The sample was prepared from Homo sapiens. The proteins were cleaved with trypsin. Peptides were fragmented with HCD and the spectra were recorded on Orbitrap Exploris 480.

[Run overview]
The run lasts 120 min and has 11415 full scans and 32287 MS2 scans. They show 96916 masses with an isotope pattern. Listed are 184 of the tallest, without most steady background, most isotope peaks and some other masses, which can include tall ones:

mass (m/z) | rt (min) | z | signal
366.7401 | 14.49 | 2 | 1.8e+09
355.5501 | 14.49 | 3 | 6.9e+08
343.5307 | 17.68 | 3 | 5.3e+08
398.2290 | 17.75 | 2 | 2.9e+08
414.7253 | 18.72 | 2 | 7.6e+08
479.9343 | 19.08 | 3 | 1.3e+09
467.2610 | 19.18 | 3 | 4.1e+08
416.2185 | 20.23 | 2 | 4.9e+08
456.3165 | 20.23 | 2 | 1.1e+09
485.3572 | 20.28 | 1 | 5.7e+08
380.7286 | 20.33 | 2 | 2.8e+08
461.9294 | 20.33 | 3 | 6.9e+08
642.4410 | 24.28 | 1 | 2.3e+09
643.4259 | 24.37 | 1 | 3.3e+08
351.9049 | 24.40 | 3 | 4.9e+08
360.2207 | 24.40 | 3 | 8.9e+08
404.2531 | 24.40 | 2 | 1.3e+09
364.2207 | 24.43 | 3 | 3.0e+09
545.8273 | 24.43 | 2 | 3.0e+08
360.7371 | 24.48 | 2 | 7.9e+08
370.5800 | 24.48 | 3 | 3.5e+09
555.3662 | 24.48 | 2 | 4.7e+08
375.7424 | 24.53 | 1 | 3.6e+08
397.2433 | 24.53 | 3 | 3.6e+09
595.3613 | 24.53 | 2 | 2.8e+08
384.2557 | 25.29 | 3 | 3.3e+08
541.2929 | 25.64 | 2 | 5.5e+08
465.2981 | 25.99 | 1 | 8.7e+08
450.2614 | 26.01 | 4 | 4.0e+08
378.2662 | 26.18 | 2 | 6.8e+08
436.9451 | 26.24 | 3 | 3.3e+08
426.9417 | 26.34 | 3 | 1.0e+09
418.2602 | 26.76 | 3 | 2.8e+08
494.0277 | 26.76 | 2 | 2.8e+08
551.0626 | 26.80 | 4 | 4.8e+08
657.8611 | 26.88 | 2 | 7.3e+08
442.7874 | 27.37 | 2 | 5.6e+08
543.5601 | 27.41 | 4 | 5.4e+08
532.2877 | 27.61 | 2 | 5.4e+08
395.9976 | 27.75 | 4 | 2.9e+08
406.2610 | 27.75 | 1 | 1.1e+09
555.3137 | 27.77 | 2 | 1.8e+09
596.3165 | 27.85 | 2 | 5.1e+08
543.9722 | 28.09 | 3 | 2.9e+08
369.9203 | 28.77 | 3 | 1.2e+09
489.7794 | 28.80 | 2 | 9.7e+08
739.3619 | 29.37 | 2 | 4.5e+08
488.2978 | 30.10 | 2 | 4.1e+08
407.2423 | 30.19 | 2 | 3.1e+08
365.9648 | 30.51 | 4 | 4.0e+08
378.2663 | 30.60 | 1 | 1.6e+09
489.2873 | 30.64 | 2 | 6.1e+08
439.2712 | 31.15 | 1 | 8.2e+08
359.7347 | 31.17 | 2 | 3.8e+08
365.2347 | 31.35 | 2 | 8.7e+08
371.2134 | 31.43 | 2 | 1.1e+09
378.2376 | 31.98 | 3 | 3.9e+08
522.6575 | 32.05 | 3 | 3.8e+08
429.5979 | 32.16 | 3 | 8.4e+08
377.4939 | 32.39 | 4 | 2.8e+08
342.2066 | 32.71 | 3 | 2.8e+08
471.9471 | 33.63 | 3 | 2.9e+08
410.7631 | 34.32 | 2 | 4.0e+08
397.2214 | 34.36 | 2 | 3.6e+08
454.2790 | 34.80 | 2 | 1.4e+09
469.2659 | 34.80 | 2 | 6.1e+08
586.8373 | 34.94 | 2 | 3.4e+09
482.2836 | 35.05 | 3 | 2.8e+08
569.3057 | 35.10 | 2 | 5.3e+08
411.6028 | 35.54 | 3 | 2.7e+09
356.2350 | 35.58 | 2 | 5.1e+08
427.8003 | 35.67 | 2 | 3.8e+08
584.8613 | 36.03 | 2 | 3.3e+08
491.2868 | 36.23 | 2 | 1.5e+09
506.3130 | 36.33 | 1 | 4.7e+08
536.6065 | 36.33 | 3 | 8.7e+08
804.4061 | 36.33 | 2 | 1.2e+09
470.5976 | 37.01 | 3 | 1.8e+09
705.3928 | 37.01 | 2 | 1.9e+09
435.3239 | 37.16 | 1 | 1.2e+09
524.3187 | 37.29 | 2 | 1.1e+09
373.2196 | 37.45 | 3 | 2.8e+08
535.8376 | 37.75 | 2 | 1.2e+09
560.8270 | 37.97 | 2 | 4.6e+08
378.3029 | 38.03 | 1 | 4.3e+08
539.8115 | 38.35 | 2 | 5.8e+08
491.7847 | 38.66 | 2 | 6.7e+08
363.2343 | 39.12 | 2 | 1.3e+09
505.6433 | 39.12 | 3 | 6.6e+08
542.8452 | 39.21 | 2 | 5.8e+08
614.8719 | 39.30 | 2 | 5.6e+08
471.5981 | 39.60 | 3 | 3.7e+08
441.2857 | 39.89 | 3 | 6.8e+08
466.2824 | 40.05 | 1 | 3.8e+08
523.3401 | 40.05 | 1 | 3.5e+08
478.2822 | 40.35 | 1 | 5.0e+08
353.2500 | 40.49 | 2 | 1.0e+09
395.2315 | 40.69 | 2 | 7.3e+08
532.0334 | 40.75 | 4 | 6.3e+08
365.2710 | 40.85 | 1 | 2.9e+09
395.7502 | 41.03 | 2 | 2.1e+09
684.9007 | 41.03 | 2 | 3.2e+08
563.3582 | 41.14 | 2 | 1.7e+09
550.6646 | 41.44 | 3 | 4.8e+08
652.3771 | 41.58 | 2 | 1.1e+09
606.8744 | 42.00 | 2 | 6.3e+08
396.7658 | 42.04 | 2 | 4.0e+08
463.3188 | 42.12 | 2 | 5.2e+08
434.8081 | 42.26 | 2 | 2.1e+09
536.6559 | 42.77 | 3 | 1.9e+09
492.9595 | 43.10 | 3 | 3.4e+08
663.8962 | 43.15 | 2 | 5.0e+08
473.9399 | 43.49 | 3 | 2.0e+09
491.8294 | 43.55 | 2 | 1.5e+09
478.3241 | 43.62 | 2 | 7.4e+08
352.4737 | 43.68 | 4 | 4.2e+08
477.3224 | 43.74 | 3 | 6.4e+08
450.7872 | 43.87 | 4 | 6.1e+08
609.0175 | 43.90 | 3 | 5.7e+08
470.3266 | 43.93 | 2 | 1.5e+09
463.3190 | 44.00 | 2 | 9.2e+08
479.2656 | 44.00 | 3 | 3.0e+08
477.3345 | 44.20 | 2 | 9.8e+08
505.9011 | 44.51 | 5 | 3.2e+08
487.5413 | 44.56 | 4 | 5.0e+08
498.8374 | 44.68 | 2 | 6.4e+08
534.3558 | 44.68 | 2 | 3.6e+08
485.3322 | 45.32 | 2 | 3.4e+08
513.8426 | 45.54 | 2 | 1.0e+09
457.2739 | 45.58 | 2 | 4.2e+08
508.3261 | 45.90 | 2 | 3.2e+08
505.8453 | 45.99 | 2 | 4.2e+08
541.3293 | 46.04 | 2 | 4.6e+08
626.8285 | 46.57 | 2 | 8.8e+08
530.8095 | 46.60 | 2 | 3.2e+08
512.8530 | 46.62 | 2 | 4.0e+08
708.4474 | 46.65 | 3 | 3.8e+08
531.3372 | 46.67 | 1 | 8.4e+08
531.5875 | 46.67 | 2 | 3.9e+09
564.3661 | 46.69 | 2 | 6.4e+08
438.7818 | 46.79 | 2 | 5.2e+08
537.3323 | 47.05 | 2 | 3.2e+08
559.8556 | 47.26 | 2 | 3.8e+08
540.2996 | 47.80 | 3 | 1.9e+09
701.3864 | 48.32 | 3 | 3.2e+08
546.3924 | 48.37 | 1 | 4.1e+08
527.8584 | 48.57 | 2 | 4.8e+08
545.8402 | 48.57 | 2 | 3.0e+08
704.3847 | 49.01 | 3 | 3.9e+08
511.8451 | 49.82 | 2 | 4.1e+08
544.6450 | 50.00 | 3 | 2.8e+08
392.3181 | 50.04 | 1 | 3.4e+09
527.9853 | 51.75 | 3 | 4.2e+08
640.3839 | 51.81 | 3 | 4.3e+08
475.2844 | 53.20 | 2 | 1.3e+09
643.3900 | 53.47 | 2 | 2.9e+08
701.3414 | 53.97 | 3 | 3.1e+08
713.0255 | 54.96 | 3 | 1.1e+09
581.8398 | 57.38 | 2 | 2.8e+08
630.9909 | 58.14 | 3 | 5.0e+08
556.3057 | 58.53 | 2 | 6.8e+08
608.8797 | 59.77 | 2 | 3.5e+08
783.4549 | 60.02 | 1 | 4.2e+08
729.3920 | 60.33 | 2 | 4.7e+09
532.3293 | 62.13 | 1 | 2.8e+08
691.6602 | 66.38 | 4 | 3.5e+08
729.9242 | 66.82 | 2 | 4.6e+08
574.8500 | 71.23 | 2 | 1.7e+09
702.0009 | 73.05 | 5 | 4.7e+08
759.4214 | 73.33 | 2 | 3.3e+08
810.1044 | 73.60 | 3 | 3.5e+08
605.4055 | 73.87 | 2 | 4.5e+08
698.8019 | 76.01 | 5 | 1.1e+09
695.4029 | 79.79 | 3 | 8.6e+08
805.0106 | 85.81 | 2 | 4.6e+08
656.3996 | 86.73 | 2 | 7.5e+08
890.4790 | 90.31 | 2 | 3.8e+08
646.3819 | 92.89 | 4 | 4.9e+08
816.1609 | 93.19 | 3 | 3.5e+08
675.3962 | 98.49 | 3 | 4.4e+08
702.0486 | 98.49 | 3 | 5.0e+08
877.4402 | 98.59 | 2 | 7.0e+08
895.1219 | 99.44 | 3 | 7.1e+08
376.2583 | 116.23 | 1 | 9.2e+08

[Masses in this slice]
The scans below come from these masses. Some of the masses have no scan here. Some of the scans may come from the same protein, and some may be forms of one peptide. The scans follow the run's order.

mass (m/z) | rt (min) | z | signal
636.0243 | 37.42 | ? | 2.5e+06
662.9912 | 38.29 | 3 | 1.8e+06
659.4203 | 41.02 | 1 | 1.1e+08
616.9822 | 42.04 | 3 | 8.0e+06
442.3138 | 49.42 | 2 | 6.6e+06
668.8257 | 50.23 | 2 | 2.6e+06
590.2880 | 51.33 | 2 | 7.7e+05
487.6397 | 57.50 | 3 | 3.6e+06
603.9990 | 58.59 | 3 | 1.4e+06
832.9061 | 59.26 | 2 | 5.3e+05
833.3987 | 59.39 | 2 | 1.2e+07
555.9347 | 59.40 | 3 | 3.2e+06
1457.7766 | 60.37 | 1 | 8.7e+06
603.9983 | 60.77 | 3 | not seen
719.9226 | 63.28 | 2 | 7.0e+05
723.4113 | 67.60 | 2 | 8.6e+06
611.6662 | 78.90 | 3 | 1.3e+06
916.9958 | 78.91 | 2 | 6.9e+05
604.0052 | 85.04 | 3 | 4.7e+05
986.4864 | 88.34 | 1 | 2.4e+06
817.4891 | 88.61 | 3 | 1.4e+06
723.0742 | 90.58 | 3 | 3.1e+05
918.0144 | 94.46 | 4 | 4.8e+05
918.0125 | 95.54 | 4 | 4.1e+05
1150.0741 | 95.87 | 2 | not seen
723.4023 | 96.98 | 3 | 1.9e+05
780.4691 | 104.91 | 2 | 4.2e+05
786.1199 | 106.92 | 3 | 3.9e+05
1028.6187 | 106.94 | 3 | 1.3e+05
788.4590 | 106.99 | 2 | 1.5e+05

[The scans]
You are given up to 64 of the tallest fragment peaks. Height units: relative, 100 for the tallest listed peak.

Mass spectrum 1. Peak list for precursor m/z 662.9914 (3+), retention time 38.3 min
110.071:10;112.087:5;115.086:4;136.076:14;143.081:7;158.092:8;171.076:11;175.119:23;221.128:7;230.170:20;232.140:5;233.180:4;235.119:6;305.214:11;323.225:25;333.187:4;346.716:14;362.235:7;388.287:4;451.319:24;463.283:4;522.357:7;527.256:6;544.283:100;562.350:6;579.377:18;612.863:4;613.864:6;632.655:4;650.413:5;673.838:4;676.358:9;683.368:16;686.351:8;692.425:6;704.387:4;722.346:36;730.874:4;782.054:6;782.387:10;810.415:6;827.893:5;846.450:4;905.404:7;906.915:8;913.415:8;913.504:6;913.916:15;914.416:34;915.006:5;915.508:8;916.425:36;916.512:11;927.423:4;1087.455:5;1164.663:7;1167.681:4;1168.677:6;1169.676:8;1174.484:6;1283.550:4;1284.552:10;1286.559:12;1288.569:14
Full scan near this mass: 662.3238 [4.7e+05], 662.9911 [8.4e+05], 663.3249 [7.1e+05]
Peptide candidates:
- (tmtpro)-GTYGLSC(cam)Q(deam)RDPNTGR (prob. 95%)
Source protein: Apolipoprotein B-100 (APOB, P04114)
Marked peaks: y_5 (544.283) | b_10++ (722.346) | y_1 (175.119) | b_4 (683.368) | immonium Y (136.076) | whole tag (305.214) | y_1-NH3 (158.092) | b_1 (362.235) | y_10-NH3 (1174.484) | y_5-NH3 (527.256) | b_12++ (827.893) | immonium R-NH3 (112.087) | y_9-NH3 (1087.455) | y_2 (232.140) | b_2 (463.283) | y_8-NH3 (927.423) | y_3 (333.187)

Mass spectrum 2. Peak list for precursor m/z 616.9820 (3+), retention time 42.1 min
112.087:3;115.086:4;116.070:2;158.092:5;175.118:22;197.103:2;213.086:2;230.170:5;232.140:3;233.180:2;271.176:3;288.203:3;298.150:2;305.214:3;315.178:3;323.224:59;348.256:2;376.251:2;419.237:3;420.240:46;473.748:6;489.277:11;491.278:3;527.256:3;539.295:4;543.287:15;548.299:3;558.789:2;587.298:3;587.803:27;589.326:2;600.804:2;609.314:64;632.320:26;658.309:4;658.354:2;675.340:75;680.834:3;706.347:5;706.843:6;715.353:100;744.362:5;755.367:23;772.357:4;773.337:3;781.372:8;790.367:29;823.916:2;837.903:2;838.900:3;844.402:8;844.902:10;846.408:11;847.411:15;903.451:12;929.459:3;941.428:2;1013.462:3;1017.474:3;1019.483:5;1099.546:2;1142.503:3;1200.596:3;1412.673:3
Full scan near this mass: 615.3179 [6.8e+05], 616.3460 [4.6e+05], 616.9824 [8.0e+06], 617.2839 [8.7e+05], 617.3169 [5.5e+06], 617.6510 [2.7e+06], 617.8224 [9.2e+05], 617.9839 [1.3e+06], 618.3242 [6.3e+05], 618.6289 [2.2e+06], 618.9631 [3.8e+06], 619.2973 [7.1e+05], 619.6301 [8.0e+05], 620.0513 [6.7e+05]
Peptide candidates:
- (tmtpro)-DPN(deam)TGRLN(deam)GESNLR (prob. 98%)
Source protein: Apolipoprotein B-100 (APOB, P04114)
Marked peaks: y_13++ (715.353) | y_6 (675.340) | y_11++ (609.314) | b_1 (420.240) | y_7 (790.367) | b_8++ (587.803) | b_3 (632.320) | y_1 (175.118) | y_8 (903.451) | y_4 (489.277) | b_12++ (781.372) | b_6++ (473.748) | y_13-NH3++ (706.843) | y_13-H2O++ (706.347) | y_1-NH3 (158.092) | y_7-H2O (772.357) | y_6-NH3 (658.309) | y_7-NH3 (773.337) | whole tag (305.214) | immonium R-NH3 (112.087) | int(PN(deam)TGR) (527.256) | y_13-NH3 (1412.673) | b_6-NH3 (929.459) | int(TGR) (315.178) | y_2-NH3 (271.176) | b_10++ (680.834) | y_2 (288.203) | y_11-NH3 (1200.596) | y_10-NH3 (1099.546) | int(PN(deam)) (213.086) | y_11-NH3++ (600.804) | y_10++ (558.789)

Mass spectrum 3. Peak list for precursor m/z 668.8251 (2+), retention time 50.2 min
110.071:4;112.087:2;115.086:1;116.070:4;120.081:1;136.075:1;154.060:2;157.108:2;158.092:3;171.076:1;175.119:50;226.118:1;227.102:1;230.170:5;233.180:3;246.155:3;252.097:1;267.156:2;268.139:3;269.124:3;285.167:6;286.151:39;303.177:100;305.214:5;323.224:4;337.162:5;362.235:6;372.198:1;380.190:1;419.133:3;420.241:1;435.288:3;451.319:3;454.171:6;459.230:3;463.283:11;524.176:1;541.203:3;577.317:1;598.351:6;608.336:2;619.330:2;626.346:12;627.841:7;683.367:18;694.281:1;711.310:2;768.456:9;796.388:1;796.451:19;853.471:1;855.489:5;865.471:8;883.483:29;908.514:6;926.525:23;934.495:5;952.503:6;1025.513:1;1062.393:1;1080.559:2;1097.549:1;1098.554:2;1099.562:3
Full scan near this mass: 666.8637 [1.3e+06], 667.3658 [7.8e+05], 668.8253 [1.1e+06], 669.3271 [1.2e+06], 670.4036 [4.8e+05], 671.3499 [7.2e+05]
Compared with scan 1, this peptide measures about 650.32 Da lighter. Shared peaks include that scan's b_1, b_2, b_4 and y_1.
Peptide candidates:
- (tmtpro)-GTYGLSC(triox)QR (prob. 90%)
Source protein: Apolipoprotein B-100 (APOB, P04114)
Marked peaks: y_2 (303.177) | y_1 (175.119) | y_2-NH3 (286.151) | b_6 (883.483) | b_5 (796.451) | b_4 (683.367) | b_3 (626.346) | b_2 (463.283) | a_5 (768.456) | b_6-H2O (865.471) | y_2-H2O (285.167) | a_3 (598.351) | b_1 (362.235) | y_3 (454.171) | a_6 (855.489) | whole tag (305.214) | y_4 (541.203) | y_1-NH3 (158.092) | a_2 (435.288) | b_3-H2O (608.336) | immonium R-NH3 (112.087) | y_1-H2O (157.108) | y_6 (711.310) | immonium Y (136.075) | y_4-NH3 (524.176) | y_6-NH3 (694.281)

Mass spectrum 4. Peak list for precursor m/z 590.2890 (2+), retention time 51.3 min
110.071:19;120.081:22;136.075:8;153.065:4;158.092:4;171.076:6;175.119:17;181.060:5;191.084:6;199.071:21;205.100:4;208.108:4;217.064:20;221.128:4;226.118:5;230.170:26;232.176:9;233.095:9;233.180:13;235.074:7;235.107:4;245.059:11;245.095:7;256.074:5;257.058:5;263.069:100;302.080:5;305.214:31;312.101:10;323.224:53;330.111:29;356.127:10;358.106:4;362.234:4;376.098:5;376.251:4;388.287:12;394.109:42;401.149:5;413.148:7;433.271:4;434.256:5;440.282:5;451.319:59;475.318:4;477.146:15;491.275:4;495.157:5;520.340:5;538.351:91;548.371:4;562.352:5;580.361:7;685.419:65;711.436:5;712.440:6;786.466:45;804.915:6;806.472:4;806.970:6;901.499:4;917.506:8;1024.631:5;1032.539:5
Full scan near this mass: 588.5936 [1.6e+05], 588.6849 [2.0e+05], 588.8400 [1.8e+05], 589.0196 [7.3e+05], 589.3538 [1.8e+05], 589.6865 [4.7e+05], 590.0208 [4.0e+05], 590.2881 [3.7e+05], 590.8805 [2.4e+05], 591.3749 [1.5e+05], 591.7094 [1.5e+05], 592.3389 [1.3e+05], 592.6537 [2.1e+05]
Peptide candidates:
- M(ox)DMTFSK(tmtpro) (prob. 99%)
Source protein: Apolipoprotein B-100 (APOB, P04114)
Marked peaks: b_2 (263.069) | y_2 (538.351) | y_3 (685.419) | y_1 (451.319) | y_4 (786.466) | b_3 (394.109) | whole tag (305.214) | b_3-CH4SO (330.111) | immonium F (120.081) | b_2-CH4SO (199.071) | b_4-H2O (477.146) | b_2-H2O (245.059) | int(MT) (233.095) | y_5 (917.506) | a_2 (235.074) | y_6 (1032.539) | b_3-H2O (376.098) | y_2-H2O (520.340) | b_4 (495.157) | int(MT-CO) (205.100) | int(FS) (235.107)

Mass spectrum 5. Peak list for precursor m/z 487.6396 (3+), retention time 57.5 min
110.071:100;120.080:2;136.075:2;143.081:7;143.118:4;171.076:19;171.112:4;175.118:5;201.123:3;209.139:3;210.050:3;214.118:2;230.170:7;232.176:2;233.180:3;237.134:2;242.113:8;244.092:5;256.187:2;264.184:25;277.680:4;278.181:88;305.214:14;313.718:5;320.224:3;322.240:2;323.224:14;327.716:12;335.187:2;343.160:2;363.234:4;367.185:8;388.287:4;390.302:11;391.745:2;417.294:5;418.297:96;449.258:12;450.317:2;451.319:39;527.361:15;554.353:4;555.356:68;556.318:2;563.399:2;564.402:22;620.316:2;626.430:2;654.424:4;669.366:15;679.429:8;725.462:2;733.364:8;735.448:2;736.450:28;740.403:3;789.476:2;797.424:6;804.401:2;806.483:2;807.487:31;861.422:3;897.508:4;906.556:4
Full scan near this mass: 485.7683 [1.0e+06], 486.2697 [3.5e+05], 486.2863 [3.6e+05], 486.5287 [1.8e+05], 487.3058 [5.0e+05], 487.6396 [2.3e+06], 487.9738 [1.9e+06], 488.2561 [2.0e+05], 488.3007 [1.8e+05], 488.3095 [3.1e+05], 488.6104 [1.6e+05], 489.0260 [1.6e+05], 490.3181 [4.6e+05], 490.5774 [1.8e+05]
Peptide candidates:
- (tmtpro)-LHVAGN(deam)LK(tmtpro) (prob. 99%)
Source protein: Apolipoprotein B-100 (APOB, P04114)
Marked peaks: immonium H (110.071) | b_1 (418.297) | b_2++ (278.181) | b_2 (555.356) | y_1 (451.319) | y_5 (807.487) | y_4 (736.450) | y_2 (564.402) | a_2 (527.361) | whole tag (305.214) | b_6++ (449.258) | b_3++ (327.716) | a_1 (390.302) | y_3 (679.429) | int(AGN(deam)) (244.092) | b_4++ (363.234) | b_6 (897.508) | int(VA-CO) (143.118) | y_6 (906.556) | b_3 (654.424) | int(VA) (171.112) | int(HV-CO) (209.139) | int(HV) (237.134) | b_5++ (391.745) | int(VAGN(deam)) (343.160) | a_3 (626.430) | b_4 (725.462)

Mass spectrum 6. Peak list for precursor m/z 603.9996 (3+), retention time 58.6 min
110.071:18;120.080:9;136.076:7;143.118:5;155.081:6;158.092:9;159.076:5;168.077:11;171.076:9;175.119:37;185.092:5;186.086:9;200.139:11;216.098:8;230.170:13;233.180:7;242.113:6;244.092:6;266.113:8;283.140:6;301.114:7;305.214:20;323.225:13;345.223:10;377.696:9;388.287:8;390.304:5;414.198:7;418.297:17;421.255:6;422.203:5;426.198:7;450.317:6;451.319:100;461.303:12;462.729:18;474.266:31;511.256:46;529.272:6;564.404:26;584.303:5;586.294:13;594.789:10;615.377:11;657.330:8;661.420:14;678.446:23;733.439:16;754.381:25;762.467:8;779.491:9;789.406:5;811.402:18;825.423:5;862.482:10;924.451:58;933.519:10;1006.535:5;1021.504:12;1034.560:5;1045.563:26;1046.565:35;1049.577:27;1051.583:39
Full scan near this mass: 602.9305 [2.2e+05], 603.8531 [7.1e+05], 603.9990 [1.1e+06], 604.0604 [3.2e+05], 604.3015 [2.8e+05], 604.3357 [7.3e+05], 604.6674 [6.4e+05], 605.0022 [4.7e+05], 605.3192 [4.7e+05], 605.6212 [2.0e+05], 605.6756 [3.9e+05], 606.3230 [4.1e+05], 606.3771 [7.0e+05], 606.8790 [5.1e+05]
Peptide candidates:
- IGQDGISTSATTNLK(tmtpro) (prob. 90%)
Source protein: Apolipoprotein B-100 (APOB, P04114)
Marked peaks: y_1 (451.319) | y_2 (564.404) | y_3 (678.446) | whole tag (305.214) | y_3-NH3 (661.420) | y_4 (779.491) | y_4-NH3 (762.467) | b_4 (414.198) | int(GQD) (301.114) | a_2 (143.118) | b_6 (584.303)

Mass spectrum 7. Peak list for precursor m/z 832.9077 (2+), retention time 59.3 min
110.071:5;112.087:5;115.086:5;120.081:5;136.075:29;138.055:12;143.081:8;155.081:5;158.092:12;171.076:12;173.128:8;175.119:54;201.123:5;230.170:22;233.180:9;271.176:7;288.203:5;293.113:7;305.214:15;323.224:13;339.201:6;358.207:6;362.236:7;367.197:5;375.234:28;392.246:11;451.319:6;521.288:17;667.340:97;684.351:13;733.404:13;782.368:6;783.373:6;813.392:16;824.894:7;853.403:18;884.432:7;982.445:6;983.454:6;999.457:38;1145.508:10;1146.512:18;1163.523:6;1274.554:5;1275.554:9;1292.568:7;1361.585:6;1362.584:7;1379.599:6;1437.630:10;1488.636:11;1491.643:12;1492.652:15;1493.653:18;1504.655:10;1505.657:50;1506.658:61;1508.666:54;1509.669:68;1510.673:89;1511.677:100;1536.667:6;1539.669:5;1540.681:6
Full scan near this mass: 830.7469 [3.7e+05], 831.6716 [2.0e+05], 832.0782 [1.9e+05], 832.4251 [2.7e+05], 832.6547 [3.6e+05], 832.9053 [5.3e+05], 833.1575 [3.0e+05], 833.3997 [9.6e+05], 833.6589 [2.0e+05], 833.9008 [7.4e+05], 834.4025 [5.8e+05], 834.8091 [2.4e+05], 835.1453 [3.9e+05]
Peptide candidates:
- (tmtpro)-SEYQADYESLR (prob. 99%)
Source protein: Apolipoprotein B-100 (APOB, P04114)
Marked peaks: y_5 (667.340) | y_1 (175.119) | immonium Y (136.075) | y_3 (375.234) | y_7 (853.403) | b_2 (521.288) | whole tag (305.214) | b_3 (684.351) | y_1-NH3 (158.092) | b_1 (392.246) | y_2-NH3 (271.176) | y_6 (782.368) | y_3-NH3 (358.207) | y_2 (288.203) | immonium R-NH3 (112.087)

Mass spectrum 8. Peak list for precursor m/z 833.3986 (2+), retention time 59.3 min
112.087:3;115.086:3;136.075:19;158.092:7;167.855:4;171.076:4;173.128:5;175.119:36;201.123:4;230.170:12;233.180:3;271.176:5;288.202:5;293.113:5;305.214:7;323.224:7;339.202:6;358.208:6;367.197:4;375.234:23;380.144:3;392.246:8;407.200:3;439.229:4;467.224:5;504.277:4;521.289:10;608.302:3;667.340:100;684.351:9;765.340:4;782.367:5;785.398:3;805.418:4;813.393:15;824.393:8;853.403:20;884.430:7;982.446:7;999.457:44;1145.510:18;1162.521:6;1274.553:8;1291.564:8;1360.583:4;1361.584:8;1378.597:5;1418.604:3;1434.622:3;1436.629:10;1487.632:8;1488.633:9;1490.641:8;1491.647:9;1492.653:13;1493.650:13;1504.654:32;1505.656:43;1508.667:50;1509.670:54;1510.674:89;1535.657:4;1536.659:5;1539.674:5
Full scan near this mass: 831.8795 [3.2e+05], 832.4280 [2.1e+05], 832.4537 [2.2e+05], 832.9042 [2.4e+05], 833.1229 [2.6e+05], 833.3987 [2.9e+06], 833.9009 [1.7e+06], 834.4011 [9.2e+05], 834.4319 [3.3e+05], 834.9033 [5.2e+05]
Relative to scan 7, the neutral mass is about 0.98 Da heavier. Shared peaks include scan 7's b_2, b_3, y_1, y_2, y_3, y_5, y_6 and y_7.
Peptide candidates:
- (tmtpro)-SEYQ(deam)ADYESLR (prob. 99%)
Source protein: Apolipoprotein B-100 (APOB, P04114)
Marked peaks: y_5 (667.340) | b_6 (999.457) | y_1 (175.119) | y_3 (375.234) | y_7 (853.403) | immonium Y (136.075) | y_9 (1145.510) | b_4 (813.393) | b_2 (521.289) | b_3 (684.351) | b_8 (1291.564) | precursor-H2O++ (824.393) | b_1 (392.246) | y_10 (1274.553) | y_1-NH3 (158.092) | whole tag (305.214) | b_5 (884.430) | y_8 (982.446) | y_3-NH3 (358.208) | b_7 (1162.521) | y_6 (782.367) | b_9 (1378.597) | int(EY) (293.113) | y_2 (288.202) | y_2-NH3 (271.176) | int(SL-CO) (173.128) | y_6-NH3 (765.340) | int(SL) (201.123) | b_9-H2O (1360.583) | y_4 (504.277) | int(YES) (380.144) | a_4 (785.398) | immonium R-NH3 (112.087)

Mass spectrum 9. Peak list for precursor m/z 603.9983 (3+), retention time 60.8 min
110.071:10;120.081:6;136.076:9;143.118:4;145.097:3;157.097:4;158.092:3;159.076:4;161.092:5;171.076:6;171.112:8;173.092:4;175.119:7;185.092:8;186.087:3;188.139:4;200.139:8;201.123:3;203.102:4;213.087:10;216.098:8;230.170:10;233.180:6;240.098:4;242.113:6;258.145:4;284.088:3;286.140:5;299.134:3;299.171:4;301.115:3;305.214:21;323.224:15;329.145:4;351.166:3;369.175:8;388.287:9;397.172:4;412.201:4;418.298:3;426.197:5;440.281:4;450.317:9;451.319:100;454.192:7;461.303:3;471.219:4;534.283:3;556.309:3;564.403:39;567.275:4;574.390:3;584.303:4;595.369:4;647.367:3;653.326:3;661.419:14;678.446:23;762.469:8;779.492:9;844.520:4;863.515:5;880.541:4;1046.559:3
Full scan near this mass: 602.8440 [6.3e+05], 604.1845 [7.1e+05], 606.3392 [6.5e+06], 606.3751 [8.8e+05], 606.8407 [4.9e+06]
The same precursor as scan 6, but 2 min later. Recurring here: scan 6's b_6, y_1, y_2, y_3 and y_4.
Peptide candidates:
- IGQDGISTSATTNLK(tmtpro) (prob. 99%)
Source protein: Apolipoprotein B-100 (APOB, P04114)
Marked peaks: y_1 (451.319) | y_2 (564.403) | y_3 (678.446) | whole tag (305.214) | y_3-NH3 (661.419) | y_4 (779.492) | int(TN) (216.098) | y_4-NH3 (762.469) | int(TT-H2O) (185.092) | b_2 (171.112) | b_5-NH3 (454.192) | y_5-NH3 (863.515) | int(DGI) (286.140) | b_3 (299.171) | b_6 (584.303) | b_5 (471.219) | y_5 (880.541) | int(GIS) (258.145) | int(TT) (203.102) | a_2 (143.118) | int(AT) (173.092) | b_4-NH3 (397.172) | b_6-NH3 (567.275) | int(SA) (159.076) | int(GQ) (186.087) | int(GQD) (301.115) | int(AT-CO) (145.097) | int(GQ-CO) (158.092) | b_7-H2O (653.326) | int(IS) (201.123) | a_6 (556.309)

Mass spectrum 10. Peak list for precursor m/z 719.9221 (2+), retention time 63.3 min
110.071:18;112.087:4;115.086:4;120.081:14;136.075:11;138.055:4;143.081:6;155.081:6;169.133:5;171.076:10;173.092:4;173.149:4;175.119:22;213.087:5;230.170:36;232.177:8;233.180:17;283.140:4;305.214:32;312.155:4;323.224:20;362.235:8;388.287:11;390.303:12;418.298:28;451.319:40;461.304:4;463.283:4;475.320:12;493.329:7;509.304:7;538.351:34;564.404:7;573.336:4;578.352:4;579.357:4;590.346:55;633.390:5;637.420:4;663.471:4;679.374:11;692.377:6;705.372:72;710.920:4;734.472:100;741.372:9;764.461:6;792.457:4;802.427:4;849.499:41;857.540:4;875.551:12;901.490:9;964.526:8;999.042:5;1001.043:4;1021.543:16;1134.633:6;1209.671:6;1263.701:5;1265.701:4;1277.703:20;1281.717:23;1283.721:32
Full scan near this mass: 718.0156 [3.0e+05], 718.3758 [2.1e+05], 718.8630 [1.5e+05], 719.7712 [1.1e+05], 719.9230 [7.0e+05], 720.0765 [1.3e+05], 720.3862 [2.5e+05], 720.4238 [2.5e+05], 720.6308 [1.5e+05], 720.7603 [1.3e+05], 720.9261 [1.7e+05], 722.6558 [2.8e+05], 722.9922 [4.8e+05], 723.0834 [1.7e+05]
Peptide candidates:
- (tmtpro)-LGN(deam)N(deam)PVSK(tmtpro) (prob. 99%)
Source protein: Apolipoprotein B-100 (APOB, P04114)
Marked peaks: y_4 (734.472) | b_4 (705.372) | b_3 (590.346) | y_5 (849.499) | y_1 (451.319) | y_2 (538.351) | whole tag (305.214) | b_1 (418.298) | y_7 (1021.543) | b_2 (475.320) | a_1 (390.303) | b_6 (901.490) | y_6 (964.526) | int(N(deam)P) (213.087) | precursor-H2O++ (710.920) | y_3 (637.420) | b_5 (802.427) | int(N(deam)PV) (312.155)

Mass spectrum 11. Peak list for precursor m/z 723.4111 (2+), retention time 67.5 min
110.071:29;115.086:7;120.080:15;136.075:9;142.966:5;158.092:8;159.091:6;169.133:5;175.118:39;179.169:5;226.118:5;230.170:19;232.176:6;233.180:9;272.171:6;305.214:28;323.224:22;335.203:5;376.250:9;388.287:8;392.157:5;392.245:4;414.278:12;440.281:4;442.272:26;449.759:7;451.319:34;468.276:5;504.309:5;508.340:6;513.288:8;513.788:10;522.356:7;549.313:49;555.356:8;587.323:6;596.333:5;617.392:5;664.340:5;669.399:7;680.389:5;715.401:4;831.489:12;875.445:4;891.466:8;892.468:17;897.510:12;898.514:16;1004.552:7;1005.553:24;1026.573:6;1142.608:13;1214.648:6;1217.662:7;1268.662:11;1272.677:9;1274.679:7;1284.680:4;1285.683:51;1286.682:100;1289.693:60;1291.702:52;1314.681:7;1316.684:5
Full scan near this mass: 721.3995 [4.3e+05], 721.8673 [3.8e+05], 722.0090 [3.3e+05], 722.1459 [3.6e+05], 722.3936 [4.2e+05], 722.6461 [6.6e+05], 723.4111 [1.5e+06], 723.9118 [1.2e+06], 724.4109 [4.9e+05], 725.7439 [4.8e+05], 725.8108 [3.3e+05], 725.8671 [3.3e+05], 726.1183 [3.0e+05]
Peptide candidates:
- (tmtpro)-HINIDQFVR (prob. 99%)
Source protein: Apolipoprotein B-100 (APOB, P04114)
Marked peaks: y_4 (549.313) | y_1 (175.118) | immonium H (110.071) | whole tag (305.214) | b_1 (442.272) | immonium F (120.080) | a_1 (414.278) | b_5 (897.510) | y_1-NH3 (158.092) | y_7 (891.466) | b_2 (555.356) | b_6++ (513.288) | y_8 (1004.552) | b_3 (669.399) | y_5 (664.340)

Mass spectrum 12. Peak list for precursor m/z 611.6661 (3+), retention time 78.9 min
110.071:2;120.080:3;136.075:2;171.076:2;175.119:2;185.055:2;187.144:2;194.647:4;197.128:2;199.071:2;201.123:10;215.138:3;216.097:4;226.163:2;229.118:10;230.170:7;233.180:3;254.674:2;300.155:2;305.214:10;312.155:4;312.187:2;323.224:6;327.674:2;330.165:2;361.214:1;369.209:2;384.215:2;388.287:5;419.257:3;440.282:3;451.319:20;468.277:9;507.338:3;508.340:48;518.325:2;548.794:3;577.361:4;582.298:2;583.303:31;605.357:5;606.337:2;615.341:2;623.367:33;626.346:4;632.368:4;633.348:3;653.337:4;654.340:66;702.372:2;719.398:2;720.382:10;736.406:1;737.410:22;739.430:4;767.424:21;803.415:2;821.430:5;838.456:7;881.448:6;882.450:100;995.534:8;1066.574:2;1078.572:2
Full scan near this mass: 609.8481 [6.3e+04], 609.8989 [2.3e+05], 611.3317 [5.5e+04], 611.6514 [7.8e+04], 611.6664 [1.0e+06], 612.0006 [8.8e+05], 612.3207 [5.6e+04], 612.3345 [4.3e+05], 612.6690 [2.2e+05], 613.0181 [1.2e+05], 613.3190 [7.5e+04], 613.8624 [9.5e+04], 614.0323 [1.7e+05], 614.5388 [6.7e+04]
Peptide candidates:
- (tmtpro)-YN(deam)ALDLTNN(deam)GK(tmtpro) (prob. 99%)
Source protein: Apolipoprotein B-100 (APOB, P04114)
Marked peaks: b_5 (882.450) | b_3 (654.340) | y_2 (508.340) | y_3 (623.367) | b_2 (583.303) | y_4 (737.410) | b_4 (767.424) | y_1 (451.319) | whole tag (305.214) | int(LD) (229.118) | int(LD-CO) (201.123) | y_4-NH3 (720.382) | b_1 (468.277) | b_6 (995.534) | y_5 (838.456) | y_5-NH3 (821.430) | y_3-H2O (605.357) | int(DLT-H2O) (312.155) | a_3 (626.346) | int(TN) (216.097) | a_4 (739.430) | int(LT) (215.138) | a_1 (440.282) | int(LT-H2O) (197.128) | y_2++ (254.674) | int(DLT) (330.165) | y_4-H2O (719.398) | int(LT-CO) (187.144) | b_7-H2O (1078.572) | y_3++ (312.187) | y_3-NH3 (606.337) | int(N(deam)AL) (300.155) | y_1++ (226.163) | immonium Y (136.075) | y_4++ (369.209) | y_7 (1066.574)

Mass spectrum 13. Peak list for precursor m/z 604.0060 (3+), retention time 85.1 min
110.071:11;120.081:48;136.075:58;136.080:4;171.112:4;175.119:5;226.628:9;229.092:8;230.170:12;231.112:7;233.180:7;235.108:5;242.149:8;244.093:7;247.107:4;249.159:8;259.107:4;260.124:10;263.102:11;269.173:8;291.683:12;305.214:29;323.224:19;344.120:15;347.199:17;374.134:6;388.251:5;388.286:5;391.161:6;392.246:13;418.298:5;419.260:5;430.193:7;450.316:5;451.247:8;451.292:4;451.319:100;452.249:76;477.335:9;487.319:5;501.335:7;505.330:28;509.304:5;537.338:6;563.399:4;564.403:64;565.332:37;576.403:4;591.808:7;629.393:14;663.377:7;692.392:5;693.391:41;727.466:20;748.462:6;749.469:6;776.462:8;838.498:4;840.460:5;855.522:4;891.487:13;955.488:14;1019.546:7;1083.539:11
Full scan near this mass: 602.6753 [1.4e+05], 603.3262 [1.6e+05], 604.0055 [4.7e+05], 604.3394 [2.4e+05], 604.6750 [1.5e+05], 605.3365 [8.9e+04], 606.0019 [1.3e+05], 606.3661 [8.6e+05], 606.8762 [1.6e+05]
Peptide candidates:
- (tmtpro)-M(ox)IQFDQYIK(tmtpro) (prob. 99%)
Source protein: Apolipoprotein B-100 (APOB, P04114)
Marked peaks: y_1 (451.319) | b_1 (452.249) | y_2 (564.403) | immonium Y (136.075) | immonium F (120.081) | b_3 (693.391) | b_2 (565.332) | whole tag (305.214) | y_3 (727.466) | b_5 (955.488) | b_3-CH4SO (629.393) | b_5-CH4SO (891.487) | b_6 (1083.539) | int(FD) (263.102) | int(IQ) (242.149) | b_4-CH4SO (776.462) | b_2-CH4SO (501.335) | int(DQ) (244.093) | b_6-CH4SO (1019.546) | int(QFD) (391.161) | a_2 (537.338) | b_4 (840.460) | int(FD-CO) (235.108) | y_4-NH3 (838.498) | y_4 (855.522)

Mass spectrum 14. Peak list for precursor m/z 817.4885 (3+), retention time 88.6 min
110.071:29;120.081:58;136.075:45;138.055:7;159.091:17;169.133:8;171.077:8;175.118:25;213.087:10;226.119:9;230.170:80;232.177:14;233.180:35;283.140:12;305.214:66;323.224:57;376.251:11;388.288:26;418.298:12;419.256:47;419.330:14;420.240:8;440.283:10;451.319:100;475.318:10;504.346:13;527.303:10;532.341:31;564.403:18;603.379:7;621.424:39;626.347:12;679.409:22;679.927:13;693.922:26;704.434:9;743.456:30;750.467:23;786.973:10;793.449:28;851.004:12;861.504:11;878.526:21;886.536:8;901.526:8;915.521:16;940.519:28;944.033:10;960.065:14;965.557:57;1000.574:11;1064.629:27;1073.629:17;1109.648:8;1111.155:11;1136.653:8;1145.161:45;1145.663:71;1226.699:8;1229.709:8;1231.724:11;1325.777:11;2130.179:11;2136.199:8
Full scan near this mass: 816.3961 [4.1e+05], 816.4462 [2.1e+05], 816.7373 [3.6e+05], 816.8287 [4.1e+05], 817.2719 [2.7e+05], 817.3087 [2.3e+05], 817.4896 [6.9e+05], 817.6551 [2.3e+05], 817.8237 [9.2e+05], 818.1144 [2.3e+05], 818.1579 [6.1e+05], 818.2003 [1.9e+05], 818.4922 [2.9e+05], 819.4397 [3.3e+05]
Peptide candidates: unidentified

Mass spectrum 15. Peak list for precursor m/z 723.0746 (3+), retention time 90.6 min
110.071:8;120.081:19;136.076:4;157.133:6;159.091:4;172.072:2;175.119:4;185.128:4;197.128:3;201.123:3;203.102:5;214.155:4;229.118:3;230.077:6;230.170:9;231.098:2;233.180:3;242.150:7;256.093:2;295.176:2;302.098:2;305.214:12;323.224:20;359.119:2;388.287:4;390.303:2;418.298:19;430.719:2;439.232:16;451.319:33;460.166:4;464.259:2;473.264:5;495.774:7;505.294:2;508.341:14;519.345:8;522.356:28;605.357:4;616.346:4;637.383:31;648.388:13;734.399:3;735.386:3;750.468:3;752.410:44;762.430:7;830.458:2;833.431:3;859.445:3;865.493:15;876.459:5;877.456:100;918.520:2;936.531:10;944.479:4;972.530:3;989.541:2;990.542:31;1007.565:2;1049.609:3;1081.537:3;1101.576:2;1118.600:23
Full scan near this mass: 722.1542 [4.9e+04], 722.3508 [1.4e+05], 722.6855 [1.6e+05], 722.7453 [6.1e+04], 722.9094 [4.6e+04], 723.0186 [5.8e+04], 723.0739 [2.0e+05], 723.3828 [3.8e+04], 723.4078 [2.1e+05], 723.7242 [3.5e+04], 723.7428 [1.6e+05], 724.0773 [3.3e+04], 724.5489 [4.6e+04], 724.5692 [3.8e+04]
Peptide candidates:
- (tmtpro)-ITENDIQIALDDAK(tmtpro) (prob. 99%)
Source protein: Apolipoprotein B-100 (APOB, P04114)
Marked peaks: b_5 (877.456) | y_4 (752.410) | y_1 (451.319) | b_6 (990.542) | y_3 (637.383) | y_2 (522.356) | b_7 (1118.600) | b_1 (418.298) | y_5 (865.493) | b_3 (648.388) | whole tag (305.214) | y_6 (936.531) | b_2 (519.345) | b_4 (762.430) | int(IQ) (242.150) | int(IA-CO) (157.133) | int(ND) (230.077) | int(TE-CO) (203.102) | int(TEND) (460.166) | int(IA) (185.128) | int(IQ-CO) (214.155) | int(DI-CO) (201.123) | b_6-H2O (972.530) | b_5-H2O (859.445) | int(DI) (229.118) | y_4-H2O (734.399) | y_4-NH3 (735.386) | y_7 (1049.609) | int(TE) (231.098) | int(END) (359.119) | a_1 (390.303) | b_7-NH3 (1101.576) | y_6-H2O (918.520) | int(DDA) (302.098)

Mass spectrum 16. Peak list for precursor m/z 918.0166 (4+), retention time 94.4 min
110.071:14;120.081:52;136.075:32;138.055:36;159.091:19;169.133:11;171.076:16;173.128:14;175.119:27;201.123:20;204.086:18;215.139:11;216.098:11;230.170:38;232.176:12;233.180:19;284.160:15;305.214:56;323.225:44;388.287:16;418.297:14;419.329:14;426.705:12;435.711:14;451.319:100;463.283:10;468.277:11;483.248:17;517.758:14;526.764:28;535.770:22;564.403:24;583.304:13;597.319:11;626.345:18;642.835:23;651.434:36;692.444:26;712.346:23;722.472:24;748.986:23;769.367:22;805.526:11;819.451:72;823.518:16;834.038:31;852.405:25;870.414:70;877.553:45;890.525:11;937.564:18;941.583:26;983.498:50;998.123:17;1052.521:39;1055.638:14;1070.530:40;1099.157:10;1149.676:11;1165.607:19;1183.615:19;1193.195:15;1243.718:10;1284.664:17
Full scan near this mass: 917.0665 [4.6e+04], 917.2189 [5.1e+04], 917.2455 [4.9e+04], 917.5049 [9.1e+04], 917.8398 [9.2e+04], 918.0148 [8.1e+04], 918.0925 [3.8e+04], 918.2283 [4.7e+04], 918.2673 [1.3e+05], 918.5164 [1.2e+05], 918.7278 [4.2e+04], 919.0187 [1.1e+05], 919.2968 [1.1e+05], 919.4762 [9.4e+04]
Peptide candidates: no reliable match

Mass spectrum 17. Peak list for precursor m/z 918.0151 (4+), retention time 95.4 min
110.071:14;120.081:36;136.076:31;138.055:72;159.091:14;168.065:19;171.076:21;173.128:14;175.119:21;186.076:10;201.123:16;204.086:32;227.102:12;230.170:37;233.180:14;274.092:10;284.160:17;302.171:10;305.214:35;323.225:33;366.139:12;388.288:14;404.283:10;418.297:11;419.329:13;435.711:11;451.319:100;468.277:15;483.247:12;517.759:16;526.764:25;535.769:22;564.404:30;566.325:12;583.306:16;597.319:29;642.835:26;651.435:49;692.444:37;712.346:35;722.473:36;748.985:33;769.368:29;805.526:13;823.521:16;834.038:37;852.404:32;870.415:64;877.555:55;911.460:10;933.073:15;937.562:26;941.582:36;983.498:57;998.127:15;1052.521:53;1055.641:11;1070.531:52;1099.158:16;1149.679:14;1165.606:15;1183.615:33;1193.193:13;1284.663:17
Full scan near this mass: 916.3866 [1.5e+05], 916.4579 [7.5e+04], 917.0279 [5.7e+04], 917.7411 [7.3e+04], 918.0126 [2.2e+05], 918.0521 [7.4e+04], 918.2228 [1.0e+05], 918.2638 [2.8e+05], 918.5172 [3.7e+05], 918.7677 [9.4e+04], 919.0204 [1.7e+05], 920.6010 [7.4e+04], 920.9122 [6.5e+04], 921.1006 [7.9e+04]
Peptide candidates: no confident match

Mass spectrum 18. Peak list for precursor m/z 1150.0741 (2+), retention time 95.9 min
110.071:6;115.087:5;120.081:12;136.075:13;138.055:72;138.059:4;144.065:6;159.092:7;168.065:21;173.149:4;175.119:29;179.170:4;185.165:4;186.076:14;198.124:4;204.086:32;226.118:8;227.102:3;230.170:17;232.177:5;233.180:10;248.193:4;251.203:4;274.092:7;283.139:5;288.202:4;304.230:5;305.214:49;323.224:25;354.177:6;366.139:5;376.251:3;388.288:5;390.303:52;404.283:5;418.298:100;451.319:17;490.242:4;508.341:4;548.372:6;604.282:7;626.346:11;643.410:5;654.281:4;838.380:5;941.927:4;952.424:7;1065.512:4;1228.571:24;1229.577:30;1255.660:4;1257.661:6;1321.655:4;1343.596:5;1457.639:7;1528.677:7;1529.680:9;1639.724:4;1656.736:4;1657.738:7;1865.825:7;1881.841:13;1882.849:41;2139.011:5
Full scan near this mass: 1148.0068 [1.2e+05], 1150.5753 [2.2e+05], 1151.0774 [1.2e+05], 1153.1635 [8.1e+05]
Peptide candidates:
- (tmtpro)-LPQQANDYLNSFNWER (prob. 99%)
Source protein: Apolipoprotein B-100 (APOB, P04114)
Marked peaks: b_1 (418.298) | a_1 (390.303) | whole tag (305.214) | y_9 M+1 (1229.577) | y_1 (175.119) | y_9 (1228.571) | y_15 (1881.841) | immonium Y (136.075) | immonium F (120.081) | y_12 M+1 (1529.680) | y_7 (952.424) | y_11 (1457.639) | y_13 M+1 (1657.738) | immonium W (159.092) | y_4 (604.282) | y_12 (1528.677) | int(PQQ) (354.177) | b_3 (643.410) | y_10 (1343.596) | y_6 (838.380) | y_13-NH3 (1639.724) | int(PQQAND) (654.281) | y_8 (1065.512) | y_3 (490.242) | y_13 (1656.736)

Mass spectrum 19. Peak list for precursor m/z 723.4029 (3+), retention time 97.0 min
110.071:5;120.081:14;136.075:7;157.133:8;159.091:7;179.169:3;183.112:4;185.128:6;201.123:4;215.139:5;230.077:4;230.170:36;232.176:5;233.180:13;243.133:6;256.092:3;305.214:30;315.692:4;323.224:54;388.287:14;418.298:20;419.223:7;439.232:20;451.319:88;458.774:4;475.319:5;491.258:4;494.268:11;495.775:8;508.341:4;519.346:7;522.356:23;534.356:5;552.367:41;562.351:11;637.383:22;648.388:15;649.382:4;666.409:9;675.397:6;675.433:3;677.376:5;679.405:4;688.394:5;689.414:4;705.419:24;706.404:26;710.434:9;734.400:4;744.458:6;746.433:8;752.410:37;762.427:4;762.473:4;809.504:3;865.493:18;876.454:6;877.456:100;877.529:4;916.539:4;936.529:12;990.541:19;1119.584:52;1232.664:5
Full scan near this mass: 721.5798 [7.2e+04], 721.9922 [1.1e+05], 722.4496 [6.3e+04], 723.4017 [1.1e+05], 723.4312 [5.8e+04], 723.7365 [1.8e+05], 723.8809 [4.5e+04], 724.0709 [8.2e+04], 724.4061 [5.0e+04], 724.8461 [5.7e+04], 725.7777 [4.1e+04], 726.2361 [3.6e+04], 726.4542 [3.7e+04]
Compared with scan 15, this peptide measures about 0.98 Da heavier. The peaks in common include scan 15's b_5, b_6, y_1, y_2, y_3, y_4, y_5 and y_6. Shifted by that mass: scan 15's b_7 to 1119.584.
Peptide candidates:
- (tmtpro)-ITENDIQ(deam)IALDDAK(tmtpro) (prob. 99%)
Source protein: Apolipoprotein B-100 (APOB, P04114)
Marked peaks: b_5 (877.456) | y_1 (451.319) | b_7 (1119.584) | y_4 (752.410) | whole tag (305.214) | y_2 (522.356) | y_3 (637.383) | b_1 (418.298) | b_6 (990.541) | y_5 (865.493) | b_3 (648.388) | y_6 (936.529) | int(IA-CO) (157.133) | b_2 (519.346) | int(IQ(deam)) (243.133) | int(IA) (185.128) | int(IQ(deam)-CO) (215.139) | b_8 (1232.664) | b_4 (762.427) | int(ND) (230.077) | y_4-H2O (734.400)

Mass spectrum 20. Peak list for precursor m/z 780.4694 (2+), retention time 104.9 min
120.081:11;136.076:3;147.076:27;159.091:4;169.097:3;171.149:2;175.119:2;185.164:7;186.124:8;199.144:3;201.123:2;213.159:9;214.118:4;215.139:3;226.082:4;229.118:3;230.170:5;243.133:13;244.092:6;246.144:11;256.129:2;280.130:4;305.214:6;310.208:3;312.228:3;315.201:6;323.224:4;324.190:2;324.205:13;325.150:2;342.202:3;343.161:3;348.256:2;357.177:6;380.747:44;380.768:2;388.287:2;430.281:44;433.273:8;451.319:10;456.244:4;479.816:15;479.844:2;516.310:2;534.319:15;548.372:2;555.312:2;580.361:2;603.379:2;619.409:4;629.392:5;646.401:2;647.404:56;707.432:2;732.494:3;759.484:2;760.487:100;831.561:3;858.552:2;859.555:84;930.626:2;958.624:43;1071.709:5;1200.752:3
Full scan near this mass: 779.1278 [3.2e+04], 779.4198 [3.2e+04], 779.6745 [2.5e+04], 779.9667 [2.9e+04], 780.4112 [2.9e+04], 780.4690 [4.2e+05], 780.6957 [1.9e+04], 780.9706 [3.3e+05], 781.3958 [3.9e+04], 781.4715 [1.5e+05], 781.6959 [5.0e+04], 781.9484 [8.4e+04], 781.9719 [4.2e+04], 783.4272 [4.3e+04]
Peptide candidates:
- (tmtpro)-QTIIVVLENVQ (prob. 99%)
Source protein: Apolipoprotein B-100 (APOB, P04114)
Marked peaks: b_4 (760.487) | b_5 (859.555) | b_3 (647.404) | b_6 (958.624) | y_1 (147.076) | b_2 (534.319) | int(LE) (243.133) | y_2 (246.144) | int(IV) (213.159) | int(NV-CO) (186.124) | b_1 (433.273) | int(IV-CO) (185.164) | int(LEN) (357.177) | whole tag (305.214) | int(EN) (244.092) | b_7 (1071.709) | b_3-H2O (629.392) | int(EN-H2O) (226.082) | int(NV) (214.118) | int(VLEN) (456.244) | a_3 (619.409) | y_3-NH3 (343.161) | y_2-NH3 (229.118) | b_8 (1200.752) | a_5 (831.561) | int(IVV) (312.228) | int(VLE) (342.202) | a_4 (732.494) | int(TI) (215.139) | int(VV) (199.144) | b_2-H2O (516.310) | int(VV-CO) (171.149) | a_6 (930.626) | int(VLE-H2O) (324.190)

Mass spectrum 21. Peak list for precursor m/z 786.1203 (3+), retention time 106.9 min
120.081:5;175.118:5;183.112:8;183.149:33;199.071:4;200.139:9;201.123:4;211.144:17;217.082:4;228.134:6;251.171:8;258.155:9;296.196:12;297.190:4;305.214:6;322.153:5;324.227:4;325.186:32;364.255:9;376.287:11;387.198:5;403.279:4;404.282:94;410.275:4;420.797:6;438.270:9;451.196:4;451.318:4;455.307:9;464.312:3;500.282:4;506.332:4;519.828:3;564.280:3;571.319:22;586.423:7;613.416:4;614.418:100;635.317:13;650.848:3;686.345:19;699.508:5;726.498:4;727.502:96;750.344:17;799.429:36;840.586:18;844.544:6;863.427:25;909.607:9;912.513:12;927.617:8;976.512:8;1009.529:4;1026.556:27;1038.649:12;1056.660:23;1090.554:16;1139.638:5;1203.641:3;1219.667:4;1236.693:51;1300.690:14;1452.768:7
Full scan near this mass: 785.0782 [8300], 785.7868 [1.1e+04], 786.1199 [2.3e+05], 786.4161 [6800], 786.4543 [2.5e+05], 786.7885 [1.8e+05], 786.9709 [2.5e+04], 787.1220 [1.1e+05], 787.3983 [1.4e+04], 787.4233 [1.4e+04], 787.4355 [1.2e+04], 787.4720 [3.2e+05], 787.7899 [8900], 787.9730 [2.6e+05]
Peptide candidates:
- (tmtpro)-VPLLLSEPINIIDALEM(ox)R (prob. 99%)
Source protein: Apolipoprotein B-100 (APOB, P04114)
Marked peaks: b_3 (614.418) | b_4 (727.502) | b_1 (404.282) | y_11-CH4SO (1236.693) | y_7-CH4SO (799.429) | int(PL-CO) (183.149) | int(PIN) (325.186) | y_9-CH4SO (1026.556) | y_7 (863.427) | b_7 (1056.660) | y_5-CH4SO (571.319) | y_6-CH4SO (686.345) | b_5 (840.586) | int(PL) (211.144) | y_6 (750.344) | y_9 (1090.554) | y_11 (1300.690) | y_5 (635.317) | b_7-H2O (1038.649) | y_8-CH4SO (912.513) | a_1 (376.287) | int(IN-CO) (200.139) | int(PINI) (438.270) | b_6-H2O (909.607) | y_2-CH4SO (258.155) | b_6 (927.617) | int(LS-H2O) (183.112) | y_8 (976.512) | a_3 (586.423) | y_13-CH4SO (1452.768) | int(IN) (228.134) | whole tag (305.214) | y_1 (175.118) | y_10-CH4SO (1139.638) | a_4 (699.508) | y_2 (322.153) | y_3-CH4SO (387.198) | y_3 (451.196) | int(SE-H2O) (199.071) | int(SE) (217.082) | int(PLL) (324.227) | int(LS) (201.123) | y_4-CH4SO (500.282) | y_11++ (650.848) | y_4 (564.280) | y_10 (1203.641)

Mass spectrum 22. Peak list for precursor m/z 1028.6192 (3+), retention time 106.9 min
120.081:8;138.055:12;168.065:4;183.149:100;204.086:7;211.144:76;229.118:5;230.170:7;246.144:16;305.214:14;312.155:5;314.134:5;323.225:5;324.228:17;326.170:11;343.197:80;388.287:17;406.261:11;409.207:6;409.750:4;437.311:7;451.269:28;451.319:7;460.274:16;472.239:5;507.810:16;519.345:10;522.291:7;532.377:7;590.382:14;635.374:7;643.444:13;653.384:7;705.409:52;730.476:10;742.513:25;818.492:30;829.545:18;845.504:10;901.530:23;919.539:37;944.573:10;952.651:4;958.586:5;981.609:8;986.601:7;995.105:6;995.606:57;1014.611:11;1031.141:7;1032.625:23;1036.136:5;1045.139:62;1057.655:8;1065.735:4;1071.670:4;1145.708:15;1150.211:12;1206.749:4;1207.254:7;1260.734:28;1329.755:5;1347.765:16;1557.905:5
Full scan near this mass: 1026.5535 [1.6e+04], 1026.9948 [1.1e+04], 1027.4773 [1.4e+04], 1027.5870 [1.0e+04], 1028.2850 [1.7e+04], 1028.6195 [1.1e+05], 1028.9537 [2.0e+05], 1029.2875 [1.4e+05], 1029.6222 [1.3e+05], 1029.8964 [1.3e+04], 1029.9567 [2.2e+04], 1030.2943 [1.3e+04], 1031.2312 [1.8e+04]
Peptide candidates:
- (tmtpro)-TLADLTLLDSPIK(tmtpro)VPLLLSEPIN (prob. 99%)
Source protein: Apolipoprotein B-100 (APOB, P04114)
Marked peaks: int(PI-CO) (183.149) | y_3 (343.197) | int(PI) (211.144) | b_14++ (1045.139) | b_13++ (995.606) | b_4 (705.409) | b_6 (919.539) | b_5 (818.492) | b_9 (1260.734) | int(PIK(tmtpro)V) (742.513) | b_6-H2O (901.530) | b_7 (1032.625) | int(PLL) (324.228) | y_2 (246.144) | b_10 (1347.765) | b_8 (1145.708) | b_3 (590.382) | whole tag (305.214) | int(PIK(tmtpro)) (643.444) | b_16++ (1150.211) | b_1 (406.261) | y_3-NH3 (326.170) | b_7-H2O (1014.611) | b_2 (519.345) | int(SPIK(tmtpro)) (730.476) | int(K(tmtpro)V) (532.377) | int(PLLLSE) (653.384) | b_17++ M+1 (1207.254) | int(PLLL) (437.311) | b_13-H2O++ (986.601) | y_2-NH3 (229.118) | b_10-H2O (1329.755) | b_12 (1557.905) | int(SEP) (314.134) | y_4 (472.239) | b_14-H2O++ (1036.136) | b_17++ (1206.749) | int(PIK(tmtpro)VPL) (952.651)

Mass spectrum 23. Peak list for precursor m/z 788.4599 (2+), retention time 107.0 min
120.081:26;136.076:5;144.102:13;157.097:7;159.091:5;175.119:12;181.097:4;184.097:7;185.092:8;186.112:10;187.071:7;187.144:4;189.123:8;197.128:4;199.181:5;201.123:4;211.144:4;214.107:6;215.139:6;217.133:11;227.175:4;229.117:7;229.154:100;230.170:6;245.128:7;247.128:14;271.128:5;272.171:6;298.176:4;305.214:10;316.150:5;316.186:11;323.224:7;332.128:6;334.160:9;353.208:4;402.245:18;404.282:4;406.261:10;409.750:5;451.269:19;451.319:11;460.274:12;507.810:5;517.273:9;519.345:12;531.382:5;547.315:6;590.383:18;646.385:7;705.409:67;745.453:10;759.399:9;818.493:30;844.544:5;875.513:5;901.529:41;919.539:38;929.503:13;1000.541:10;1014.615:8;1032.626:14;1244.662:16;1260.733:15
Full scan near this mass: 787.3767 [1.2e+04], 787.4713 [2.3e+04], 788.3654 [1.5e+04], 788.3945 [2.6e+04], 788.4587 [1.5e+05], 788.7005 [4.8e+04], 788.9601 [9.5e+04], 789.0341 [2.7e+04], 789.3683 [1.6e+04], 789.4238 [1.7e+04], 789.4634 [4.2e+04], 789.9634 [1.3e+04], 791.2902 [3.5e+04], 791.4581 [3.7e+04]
Relative to scan 22, the neutral mass is about 1507.93 Da lighter. The peaks in common include scan 22's b_1, b_2, b_3, b_4, b_5, b_6, b_7 and b_9.
Peptide candidates:
- (tmtpro)-TLADLTLLDSPI (prob. 99%)
Source protein: Apolipoprotein B-100 (APOB, P04114)
Marked peaks: y_2 (229.154) | b_4 (705.409) | b_6-H2O (901.529) | b_6 (919.539) | b_5 (818.493) | b_3 (590.383) | b_9 (1260.733) | b_7 (1032.626) | b_2 (519.345) | y_3 (316.186) | whole tag (305.214) | b_1 (406.261) | int(SP) (185.092) | b_7-H2O (1014.615) | int(DL) (229.117) | int(AD) (187.071) | int(SP-CO) (157.097) | int(LT) (215.139) | int(LDS) (316.150) | int(LL-CO) (199.181) | int(DL-CO) (201.123) | int(LT-CO) (187.144) | int(LT-H2O) (197.128) | y_3-H2O (298.176) | y_2-H2O (211.144) | int(LL) (227.175)

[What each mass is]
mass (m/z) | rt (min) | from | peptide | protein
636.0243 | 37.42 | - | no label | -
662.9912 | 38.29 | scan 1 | (tmtpro)-GTYGLSC(cam)Q(deam)RDPNTGR | APOB
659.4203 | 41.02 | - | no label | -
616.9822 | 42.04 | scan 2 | (tmtpro)-DPN(deam)TGRLN(deam)GESNLR | APOB
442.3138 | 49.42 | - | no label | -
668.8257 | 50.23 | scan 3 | (tmtpro)-GTYGLSC(triox)QR | APOB
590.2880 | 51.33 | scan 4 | M(ox)DMTFSK(tmtpro) | APOB
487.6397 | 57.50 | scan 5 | (tmtpro)-LHVAGN(deam)LK(tmtpro) | APOB
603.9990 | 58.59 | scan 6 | IGQDGISTSATTNLK(tmtpro) | APOB
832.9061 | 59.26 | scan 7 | (tmtpro)-SEYQADYESLR | APOB
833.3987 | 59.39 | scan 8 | (tmtpro)-SEYQ(deam)ADYESLR | APOB
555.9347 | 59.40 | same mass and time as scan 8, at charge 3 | (tmtpro)-SEYQ(deam)ADYESLR | APOB
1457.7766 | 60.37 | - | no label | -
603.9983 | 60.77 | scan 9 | IGQDGISTSATTNLK(tmtpro) | APOB
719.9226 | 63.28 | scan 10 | (tmtpro)-LGN(deam)N(deam)PVSK(tmtpro) | APOB
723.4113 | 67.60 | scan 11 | (tmtpro)-HINIDQFVR | APOB
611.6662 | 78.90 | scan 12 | (tmtpro)-YN(deam)ALDLTNN(deam)GK(tmtpro) | APOB
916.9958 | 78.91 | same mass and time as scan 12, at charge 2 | (tmtpro)-YN(deam)ALDLTNN(deam)GK(tmtpro) | APOB
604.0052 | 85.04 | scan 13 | (tmtpro)-M(ox)IQFDQYIK(tmtpro) | APOB
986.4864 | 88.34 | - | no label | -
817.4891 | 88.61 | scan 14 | no label | -
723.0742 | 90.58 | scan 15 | (tmtpro)-ITENDIQIALDDAK(tmtpro) | APOB
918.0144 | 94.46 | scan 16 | no label | -
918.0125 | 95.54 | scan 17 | no label | -
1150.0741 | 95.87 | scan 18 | (tmtpro)-LPQQANDYLNSFNWER | APOB
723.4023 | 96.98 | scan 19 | (tmtpro)-ITENDIQ(deam)IALDDAK(tmtpro) | APOB
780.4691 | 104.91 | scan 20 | (tmtpro)-QTIIVVLENVQ | APOB
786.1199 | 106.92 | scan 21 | (tmtpro)-VPLLLSEPINIIDALEM(ox)R | APOB
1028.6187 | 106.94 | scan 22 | (tmtpro)-TLADLTLLDSPIK(tmtpro)VPLLLSEPIN | APOB
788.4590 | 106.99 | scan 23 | (tmtpro)-TLADLTLLDSPI | APOB

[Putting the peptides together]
- Scans 1, 2, 3, 4, 5, 6, 7, 8, 9, 10, 11, 12, 13, 15, 18, 19, 20, 21, 22 and 23: 17 peptides of Apolipoprotein B-100 (APOB, P04114). These scans cover residues 1443-1450, 1499-1521, 1587-1593, 1600-1610, 1647-1661, 1803-1813, 1821-1828, 2013-2043, 2086-2096, 2101-2109, 2118-2133, 2151-2164 and 2178-2186 of its 4563 residues.